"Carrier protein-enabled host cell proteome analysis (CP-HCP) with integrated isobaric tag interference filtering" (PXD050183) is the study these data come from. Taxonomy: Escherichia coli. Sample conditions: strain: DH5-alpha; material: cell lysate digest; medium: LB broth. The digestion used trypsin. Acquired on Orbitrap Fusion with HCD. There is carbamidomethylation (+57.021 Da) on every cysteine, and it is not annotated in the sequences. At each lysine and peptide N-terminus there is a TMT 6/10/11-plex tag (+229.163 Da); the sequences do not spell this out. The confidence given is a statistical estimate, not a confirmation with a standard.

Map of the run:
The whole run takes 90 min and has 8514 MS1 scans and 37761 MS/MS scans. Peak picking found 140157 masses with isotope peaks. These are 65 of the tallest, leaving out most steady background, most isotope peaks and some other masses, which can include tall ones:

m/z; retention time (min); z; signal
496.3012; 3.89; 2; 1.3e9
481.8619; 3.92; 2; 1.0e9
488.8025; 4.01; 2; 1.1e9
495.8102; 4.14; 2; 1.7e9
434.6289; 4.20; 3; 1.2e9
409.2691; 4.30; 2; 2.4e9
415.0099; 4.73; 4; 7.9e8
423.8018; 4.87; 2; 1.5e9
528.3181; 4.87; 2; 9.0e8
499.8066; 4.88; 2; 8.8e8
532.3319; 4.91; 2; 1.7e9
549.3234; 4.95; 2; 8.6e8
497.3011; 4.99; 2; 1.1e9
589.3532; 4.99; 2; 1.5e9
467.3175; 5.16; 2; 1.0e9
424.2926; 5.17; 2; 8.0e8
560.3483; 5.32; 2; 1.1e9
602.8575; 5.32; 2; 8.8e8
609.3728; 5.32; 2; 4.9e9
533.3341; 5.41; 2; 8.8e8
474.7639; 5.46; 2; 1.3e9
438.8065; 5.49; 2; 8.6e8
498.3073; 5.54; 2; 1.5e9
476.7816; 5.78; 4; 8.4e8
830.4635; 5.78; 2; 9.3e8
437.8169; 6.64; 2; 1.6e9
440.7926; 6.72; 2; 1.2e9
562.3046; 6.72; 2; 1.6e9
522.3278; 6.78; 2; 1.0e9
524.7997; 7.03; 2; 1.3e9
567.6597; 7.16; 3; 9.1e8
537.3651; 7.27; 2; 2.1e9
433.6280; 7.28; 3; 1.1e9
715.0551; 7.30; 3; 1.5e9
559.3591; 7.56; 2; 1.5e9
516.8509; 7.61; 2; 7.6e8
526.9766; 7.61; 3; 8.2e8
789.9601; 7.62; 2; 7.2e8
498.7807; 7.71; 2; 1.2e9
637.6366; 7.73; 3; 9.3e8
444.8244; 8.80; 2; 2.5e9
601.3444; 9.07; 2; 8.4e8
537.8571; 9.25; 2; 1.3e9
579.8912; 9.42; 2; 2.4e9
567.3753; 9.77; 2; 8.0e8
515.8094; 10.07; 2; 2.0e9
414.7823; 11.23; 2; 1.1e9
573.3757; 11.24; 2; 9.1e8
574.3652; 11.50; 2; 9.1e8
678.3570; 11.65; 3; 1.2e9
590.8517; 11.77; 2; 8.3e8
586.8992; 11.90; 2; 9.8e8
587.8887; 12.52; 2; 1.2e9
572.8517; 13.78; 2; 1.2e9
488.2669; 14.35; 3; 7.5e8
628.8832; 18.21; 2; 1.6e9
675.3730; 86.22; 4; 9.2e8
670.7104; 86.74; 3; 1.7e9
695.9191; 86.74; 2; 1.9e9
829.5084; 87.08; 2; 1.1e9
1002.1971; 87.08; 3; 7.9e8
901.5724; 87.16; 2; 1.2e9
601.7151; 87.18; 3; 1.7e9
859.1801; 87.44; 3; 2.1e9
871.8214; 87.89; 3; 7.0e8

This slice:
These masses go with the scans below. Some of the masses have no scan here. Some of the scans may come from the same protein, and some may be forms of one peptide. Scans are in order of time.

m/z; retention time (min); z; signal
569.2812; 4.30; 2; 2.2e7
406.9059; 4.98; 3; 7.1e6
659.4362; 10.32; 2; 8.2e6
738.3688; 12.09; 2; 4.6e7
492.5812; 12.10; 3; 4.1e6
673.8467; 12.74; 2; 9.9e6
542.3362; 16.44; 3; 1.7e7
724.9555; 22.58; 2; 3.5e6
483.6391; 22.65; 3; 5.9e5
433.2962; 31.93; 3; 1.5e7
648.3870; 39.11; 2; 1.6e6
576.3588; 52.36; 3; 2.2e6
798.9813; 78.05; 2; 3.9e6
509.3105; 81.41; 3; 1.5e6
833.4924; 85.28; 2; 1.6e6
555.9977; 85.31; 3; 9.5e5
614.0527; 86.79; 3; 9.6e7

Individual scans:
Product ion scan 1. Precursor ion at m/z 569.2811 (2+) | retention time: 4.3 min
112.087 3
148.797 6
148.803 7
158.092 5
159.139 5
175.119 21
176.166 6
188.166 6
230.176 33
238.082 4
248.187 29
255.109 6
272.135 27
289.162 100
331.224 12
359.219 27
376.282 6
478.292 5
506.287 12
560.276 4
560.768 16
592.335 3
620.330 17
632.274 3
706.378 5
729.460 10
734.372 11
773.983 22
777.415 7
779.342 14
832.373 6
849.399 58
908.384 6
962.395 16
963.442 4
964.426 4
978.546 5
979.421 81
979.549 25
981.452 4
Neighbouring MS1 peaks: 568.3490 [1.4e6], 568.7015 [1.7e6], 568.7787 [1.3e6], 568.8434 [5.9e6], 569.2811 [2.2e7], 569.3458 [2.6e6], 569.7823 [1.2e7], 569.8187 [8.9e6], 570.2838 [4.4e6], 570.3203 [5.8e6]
Peak assignments:
175.119: y1
289.162: y2
632.274: y5
779.342: y6
359.219: b1
506.287: b2
620.330: b3
734.372: b4
849.399: b5
963.442: b6
158.092: y1-NH3
272.135: y2-NH3
832.373: b5-NH3
331.224: a1
478.292: a2
592.335: a3
706.378: a4
560.276: precursor-H2O++
560.768: precursor-NH3++
112.087: immonium R-NH3
Candidates:
1. EFNNDNR [0.98]

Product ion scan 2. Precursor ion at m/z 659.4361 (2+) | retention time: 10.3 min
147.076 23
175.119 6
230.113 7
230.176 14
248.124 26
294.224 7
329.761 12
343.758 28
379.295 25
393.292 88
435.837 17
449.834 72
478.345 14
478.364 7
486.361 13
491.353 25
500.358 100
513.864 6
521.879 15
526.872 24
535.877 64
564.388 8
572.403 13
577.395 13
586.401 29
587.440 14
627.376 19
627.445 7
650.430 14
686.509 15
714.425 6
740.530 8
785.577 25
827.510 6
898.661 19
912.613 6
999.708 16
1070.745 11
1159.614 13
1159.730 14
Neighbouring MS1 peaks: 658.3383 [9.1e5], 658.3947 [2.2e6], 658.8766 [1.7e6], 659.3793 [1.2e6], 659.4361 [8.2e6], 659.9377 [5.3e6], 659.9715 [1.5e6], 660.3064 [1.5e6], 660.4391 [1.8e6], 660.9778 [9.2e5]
Peak assignments:
147.076: y1
248.124: y2
587.440: b1
686.509: b2
785.577: b3
898.661: b4
449.834: b4++
999.708: b5
500.358: b5++
1070.745: b6
535.877: b6++
586.401: b7++
230.113: y2-H2O
491.353: b5-H2O++
526.872: b6-H2O++
577.395: b7-H2O++
650.430: precursor-H2O++
Candidates:
1. KVVITATQ [0.99]

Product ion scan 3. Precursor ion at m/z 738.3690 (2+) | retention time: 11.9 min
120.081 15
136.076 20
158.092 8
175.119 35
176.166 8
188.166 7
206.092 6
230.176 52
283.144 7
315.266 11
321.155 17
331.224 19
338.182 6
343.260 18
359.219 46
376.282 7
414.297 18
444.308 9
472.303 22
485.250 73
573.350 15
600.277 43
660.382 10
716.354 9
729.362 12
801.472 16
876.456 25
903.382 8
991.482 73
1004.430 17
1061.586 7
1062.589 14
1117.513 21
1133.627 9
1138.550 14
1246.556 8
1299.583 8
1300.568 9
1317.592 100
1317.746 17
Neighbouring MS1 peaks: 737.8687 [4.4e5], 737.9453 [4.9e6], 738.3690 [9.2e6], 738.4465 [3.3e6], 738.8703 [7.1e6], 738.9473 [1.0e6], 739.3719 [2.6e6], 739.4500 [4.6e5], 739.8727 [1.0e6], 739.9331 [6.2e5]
Peak assignments:
175.119: y1
338.182: y2
485.250: y3
600.277: y4
903.382: y7
1004.430: y8
1117.513: y9
359.219: b1
472.303: b2
573.350: b3
660.382: b4
876.456: b6
991.482: b7
1138.550: b8
158.092: y1-NH3
321.155: y2-NH3
331.224: a1
444.308: a2
729.362: precursor-H2O++
120.081: immonium F
136.076: immonium Y
Candidates:
1. EITSTDDFYR [0.99]

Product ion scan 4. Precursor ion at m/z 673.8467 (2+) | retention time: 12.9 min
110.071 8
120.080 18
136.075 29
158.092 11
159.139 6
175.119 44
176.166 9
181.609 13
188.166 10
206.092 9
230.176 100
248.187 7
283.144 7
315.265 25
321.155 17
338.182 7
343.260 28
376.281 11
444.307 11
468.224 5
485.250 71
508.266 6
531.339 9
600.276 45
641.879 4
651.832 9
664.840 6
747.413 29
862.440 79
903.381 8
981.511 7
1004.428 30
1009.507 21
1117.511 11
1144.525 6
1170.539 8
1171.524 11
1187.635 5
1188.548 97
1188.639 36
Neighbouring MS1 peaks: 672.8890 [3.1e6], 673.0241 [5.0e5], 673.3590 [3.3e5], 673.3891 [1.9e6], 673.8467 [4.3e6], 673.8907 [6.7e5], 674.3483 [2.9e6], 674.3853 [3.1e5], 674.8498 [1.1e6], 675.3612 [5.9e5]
Compared with scan 3, the neutral mass is about 129.04 Da lighter. The peaks in common include that scan's y1, y2, y3, y4, y7 and y8. Moved by the same mass: that scan's b2 to 343.260 (b1 here), b3 to 444.307 (b2 here), b4 to 531.339 (b3 here), b6 to 747.413 (b5 here), b7 to 862.440 (b6 here).
Peak assignments:
175.119: y1
338.182: y2
485.250: y3
600.276: y4
903.381: y7
1004.428: y8
343.260: b1
444.307: b2
531.339: b3
747.413: b5
862.440: b6
1009.507: b7
158.092: y1-NH3
321.155: y2-NH3
468.224: y3-NH3
315.265: a1
981.511: a7
664.840: precursor-H2O++
120.080: immonium F
136.075: immonium Y
Candidates:
1. ITSTDDFYR [0.99]

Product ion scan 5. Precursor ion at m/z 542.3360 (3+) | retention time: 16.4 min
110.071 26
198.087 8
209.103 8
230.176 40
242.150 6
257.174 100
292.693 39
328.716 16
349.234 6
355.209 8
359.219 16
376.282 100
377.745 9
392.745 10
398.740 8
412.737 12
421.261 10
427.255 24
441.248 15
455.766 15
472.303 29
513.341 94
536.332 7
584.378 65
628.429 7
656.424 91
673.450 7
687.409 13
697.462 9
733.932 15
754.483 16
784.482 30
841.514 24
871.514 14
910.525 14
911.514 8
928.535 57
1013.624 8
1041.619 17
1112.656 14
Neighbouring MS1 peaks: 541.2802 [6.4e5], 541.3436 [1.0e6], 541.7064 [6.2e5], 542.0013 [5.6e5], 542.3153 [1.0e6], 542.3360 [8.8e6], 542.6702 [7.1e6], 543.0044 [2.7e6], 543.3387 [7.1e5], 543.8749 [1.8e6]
Peak assignments:
376.282: y1
513.341: y2
257.174: y2++
584.378: y3
292.693: y3++
697.462: y4
349.234: y4++
754.483: y5
377.745: y5++
841.514: y6
421.261: y6++
359.219: b1
472.303: b2
656.424: b4
784.482: b5
871.514: b6
928.535: b7
1041.619: b8
1112.656: b9
910.525: b7-H2O
911.514: b7-NH3
628.429: a4
1013.624: a8
536.332: precursor-H2O+++
209.103: AH internal
242.150: LQ internal
110.071: immonium H
Candidates:
1. ELALQSGLAHK [0.99]

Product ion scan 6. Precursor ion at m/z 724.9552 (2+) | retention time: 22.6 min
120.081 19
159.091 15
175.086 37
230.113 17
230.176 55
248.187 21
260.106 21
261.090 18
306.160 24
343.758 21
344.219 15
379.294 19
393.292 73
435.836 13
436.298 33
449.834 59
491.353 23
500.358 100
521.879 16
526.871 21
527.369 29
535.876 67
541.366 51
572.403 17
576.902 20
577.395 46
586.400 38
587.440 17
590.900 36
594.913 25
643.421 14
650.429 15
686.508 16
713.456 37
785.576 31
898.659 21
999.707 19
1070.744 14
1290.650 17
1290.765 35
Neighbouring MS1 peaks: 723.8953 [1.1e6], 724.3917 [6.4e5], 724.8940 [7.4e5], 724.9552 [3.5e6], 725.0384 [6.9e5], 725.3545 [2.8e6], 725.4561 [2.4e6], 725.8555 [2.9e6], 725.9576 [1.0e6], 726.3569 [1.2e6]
Against scan 2, this peptide measures about 131.04 Da heavier. Shared peaks include scan 2's b3, b4, b4++, b5, b5++, b6, b6++ and b7++.
Peak assignments:
587.440: b1
686.508: b2
785.576: b3
898.659: b4
449.834: b4++
999.707: b5
500.358: b5++
1070.744: b6
535.876: b6++
586.400: b7++
650.429: b8++
261.090: y2-NH3
491.353: b5-H2O++
526.871: b6-H2O++
527.369: b6-NH3++
577.395: b7-H2O++
Candidates:
1. KVVITATQM [0.99]

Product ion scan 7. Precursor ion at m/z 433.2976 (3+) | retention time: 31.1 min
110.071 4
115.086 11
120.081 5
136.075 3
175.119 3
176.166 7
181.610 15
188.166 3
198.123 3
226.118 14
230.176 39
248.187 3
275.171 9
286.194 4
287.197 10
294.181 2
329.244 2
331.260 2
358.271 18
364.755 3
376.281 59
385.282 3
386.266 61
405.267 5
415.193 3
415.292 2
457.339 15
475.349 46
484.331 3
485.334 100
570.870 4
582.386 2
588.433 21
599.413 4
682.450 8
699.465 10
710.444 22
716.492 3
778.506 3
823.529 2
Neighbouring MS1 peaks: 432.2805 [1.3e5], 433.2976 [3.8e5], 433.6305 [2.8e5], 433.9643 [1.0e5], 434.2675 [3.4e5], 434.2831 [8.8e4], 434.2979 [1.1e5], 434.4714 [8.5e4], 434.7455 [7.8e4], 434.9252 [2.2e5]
Peak assignments:
376.281: y1
475.349: y2
588.433: y3
716.492: y4
287.197: b1
386.266: b2
485.334: b3
582.386: b4
710.444: b5
823.529: b6
699.465: y4-NH3
358.271: a2
457.339: a3
682.450: a5
Candidates:
1. GVVPQLVK [0.99]

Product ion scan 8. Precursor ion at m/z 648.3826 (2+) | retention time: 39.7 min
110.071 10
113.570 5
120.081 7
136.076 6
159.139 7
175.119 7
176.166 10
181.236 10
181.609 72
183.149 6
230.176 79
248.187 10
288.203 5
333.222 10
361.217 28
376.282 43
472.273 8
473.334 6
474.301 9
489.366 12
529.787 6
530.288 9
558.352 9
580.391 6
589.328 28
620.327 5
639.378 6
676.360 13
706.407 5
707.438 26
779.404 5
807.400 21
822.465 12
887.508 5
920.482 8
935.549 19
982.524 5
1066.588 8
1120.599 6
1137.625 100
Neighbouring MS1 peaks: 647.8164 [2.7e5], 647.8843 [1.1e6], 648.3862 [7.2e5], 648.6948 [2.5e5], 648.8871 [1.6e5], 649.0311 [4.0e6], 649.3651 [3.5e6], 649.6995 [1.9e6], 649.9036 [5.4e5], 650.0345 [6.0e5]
Peak assignments:
376.282: y1
489.366: y2
707.438: y4
822.465: y5
935.549: y6
361.217: b1
474.301: b2
589.328: b3
676.360: b4
807.400: b5
920.482: b6
333.222: a1
779.404: a5
639.378: precursor-H2O++
Candidates:
1. MLDSMIK [0.99]

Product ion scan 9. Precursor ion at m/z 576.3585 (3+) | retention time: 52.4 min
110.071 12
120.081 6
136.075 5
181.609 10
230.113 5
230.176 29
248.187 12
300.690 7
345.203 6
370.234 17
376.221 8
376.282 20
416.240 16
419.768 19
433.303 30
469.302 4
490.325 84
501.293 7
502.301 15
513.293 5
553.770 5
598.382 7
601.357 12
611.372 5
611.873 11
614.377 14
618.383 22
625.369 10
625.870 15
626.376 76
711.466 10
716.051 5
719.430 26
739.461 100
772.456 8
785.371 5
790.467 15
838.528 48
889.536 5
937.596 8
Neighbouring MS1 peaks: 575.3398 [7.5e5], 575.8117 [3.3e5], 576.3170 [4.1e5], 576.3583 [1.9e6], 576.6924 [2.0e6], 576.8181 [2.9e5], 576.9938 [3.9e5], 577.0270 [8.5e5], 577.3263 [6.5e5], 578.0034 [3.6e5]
Peak assignments:
376.282: y1
433.303: y2
490.325: y3
618.383: y4
719.430: y5
790.467: y6
889.536: y7
345.203: b1
416.240: b2
513.293: b3
626.376: b4
739.461: b5
838.528: b6
937.596: b7
601.357: y4-NH3
772.456: y6-H2O
598.382: a4
711.466: a5
230.113: TQ internal
Candidates:
1. DAPLIVVATQGGK [0.99]

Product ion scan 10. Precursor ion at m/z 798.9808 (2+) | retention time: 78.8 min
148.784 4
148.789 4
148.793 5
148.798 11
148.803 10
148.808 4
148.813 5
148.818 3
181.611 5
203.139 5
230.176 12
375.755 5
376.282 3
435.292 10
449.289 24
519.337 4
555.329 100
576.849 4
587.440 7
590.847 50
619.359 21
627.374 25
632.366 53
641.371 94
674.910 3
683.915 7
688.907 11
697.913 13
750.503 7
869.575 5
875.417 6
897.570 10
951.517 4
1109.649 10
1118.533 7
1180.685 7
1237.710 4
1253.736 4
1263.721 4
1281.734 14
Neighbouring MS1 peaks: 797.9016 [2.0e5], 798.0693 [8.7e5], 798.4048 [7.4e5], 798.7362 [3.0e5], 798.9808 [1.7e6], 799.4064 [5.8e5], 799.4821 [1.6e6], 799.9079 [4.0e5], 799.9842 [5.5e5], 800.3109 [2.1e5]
Peak assignments:
203.139: y2
750.503: b2
897.570: b3
1109.649: b5
555.329: b5++
1180.685: b6
590.847: b6++
1281.734: b7
641.371: b7++
697.913: b8++
1263.721: b7-H2O
632.366: b7-H2O++
688.907: b8-H2O++
869.575: a3
1253.736: a7
Candidates:
1. KYFPDATILA [0.99]

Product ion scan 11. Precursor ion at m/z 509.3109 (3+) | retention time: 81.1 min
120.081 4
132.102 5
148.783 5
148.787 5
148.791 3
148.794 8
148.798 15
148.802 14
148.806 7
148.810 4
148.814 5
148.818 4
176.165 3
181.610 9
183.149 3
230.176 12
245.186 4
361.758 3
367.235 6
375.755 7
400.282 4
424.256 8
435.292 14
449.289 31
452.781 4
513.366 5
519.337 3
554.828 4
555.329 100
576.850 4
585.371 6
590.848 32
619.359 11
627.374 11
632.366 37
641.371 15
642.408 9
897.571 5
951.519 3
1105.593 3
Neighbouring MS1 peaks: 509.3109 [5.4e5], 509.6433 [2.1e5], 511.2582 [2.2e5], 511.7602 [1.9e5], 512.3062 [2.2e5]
Compared with scan 10, the neutral mass is about 71.04 Da lighter. Recurring here: scan 10's b3, b5++, b6++ and b7++. Shifted by that mass: scan 10's y2 to 132.102 (y1 here).
Peak assignments:
132.102: y1
245.186: y2
375.755: b2++
897.571: b3
449.289: b3++
555.329: b5++
590.848: b6++
641.371: b7++
367.235: b2-NH3++
632.366: b7-H2O++
120.081: immonium F
Candidates:
1. KYFPDATIL [0.99]

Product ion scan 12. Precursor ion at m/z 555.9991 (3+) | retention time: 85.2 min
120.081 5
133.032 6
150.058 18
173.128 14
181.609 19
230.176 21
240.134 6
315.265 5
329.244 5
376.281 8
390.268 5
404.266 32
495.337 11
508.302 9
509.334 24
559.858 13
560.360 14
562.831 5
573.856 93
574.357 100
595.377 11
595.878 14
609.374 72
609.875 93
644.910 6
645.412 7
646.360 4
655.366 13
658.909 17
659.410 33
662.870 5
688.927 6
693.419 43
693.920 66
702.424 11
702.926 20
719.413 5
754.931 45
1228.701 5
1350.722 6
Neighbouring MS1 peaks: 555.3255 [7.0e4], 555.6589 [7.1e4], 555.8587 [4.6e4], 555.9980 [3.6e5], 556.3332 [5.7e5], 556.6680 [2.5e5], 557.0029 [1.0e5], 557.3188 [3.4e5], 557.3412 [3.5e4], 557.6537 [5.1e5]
Peak assignments:
150.058: y1
404.266: b3++
509.334: b5++
573.856: b6++
609.374: b7++
658.909: b8++
702.424: b9++
693.419: b9-H2O++
574.357: b6++ iso1
609.875: b7++ iso1
693.920: b9-H2O++ iso1
Candidates:
1. GKYPLEAVSIM [0.99]

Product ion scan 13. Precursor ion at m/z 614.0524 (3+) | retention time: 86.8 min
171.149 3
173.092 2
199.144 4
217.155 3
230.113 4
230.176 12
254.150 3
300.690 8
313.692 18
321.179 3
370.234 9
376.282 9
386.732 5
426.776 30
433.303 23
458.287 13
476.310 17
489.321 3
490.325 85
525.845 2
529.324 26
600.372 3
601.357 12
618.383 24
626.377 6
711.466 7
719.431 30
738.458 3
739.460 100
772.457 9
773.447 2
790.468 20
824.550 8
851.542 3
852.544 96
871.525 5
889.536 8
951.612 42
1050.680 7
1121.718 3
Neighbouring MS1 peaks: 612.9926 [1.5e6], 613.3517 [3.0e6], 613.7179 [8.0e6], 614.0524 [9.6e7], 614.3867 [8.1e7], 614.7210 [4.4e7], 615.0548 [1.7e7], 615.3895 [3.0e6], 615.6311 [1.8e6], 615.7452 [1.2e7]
Against scan 9, the neutral mass is about 113.08 Da heavier. The peaks in common include scan 9's y1, y2, y3, y4, y5, y6 and y7. Shifted by that mass: that scan's b1 to 458.287 (b2 here), b2 to 529.324 (b3 here), b3 to 626.377 (b4 here), b4 to 739.460 (b5 here), b5 to 852.544 (b6 here).
Peak assignments:
376.282: y1
433.303: y2
217.155: y2++
490.325: y3
618.383: y4
719.431: y5
790.468: y6
889.536: y7
458.287: b2
529.324: b3
626.377: b4
739.460: b5
852.544: b6
951.612: b7
1050.680: b8
1121.718: b9
600.372: y4-H2O
601.357: y4-NH3
772.457: y6-H2O
773.447: y6-NH3
386.732: y6-H2O++
871.525: y7-H2O
711.466: a5
824.550: a6
171.149: VV-CO internal
173.092: AT internal
199.144: VV internal
230.113: TQ internal
Candidates:
1. LDAPLIVVATQGGK [0.99]

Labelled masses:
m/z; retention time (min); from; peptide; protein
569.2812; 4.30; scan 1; EFNNDNR; pykF
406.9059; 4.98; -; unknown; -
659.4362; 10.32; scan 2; KVVITATQ; pykF
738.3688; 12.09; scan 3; EITSTDDFYR; pykF
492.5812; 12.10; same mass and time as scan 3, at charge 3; EITSTDDFYR; pykF
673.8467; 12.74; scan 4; ITSTDDFYR; pykF
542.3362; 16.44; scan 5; ELALQSGLAHK; pykF
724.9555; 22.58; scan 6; KVVITATQM; pykF
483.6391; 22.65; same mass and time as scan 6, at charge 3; KVVITATQM; pykF
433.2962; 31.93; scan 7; GVVPQLVK; pykF
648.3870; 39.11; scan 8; MLDSMIK; pykF
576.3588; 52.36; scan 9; DAPLIVVATQGGK; pykF
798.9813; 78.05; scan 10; KYFPDATILA; pykF
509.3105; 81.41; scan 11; KYFPDATIL; pykF
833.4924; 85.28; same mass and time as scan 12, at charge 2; GKYPLEAVSIM; pykF
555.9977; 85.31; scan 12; GKYPLEAVSIM; pykF
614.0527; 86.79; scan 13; LDAPLIVVATQGGK; pykF

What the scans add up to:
- Scans 1, 2, 3, 4, 5, 6, 7, 8, 9, 10, 11, 12 and 13: 13 peptides of Pyruvate kinase I (pykF, P0AD62). These scans cover residues 272-286, 318-328, 344-350, 369-382, 389-398, 414-431 and 435-445 of its 470 residues.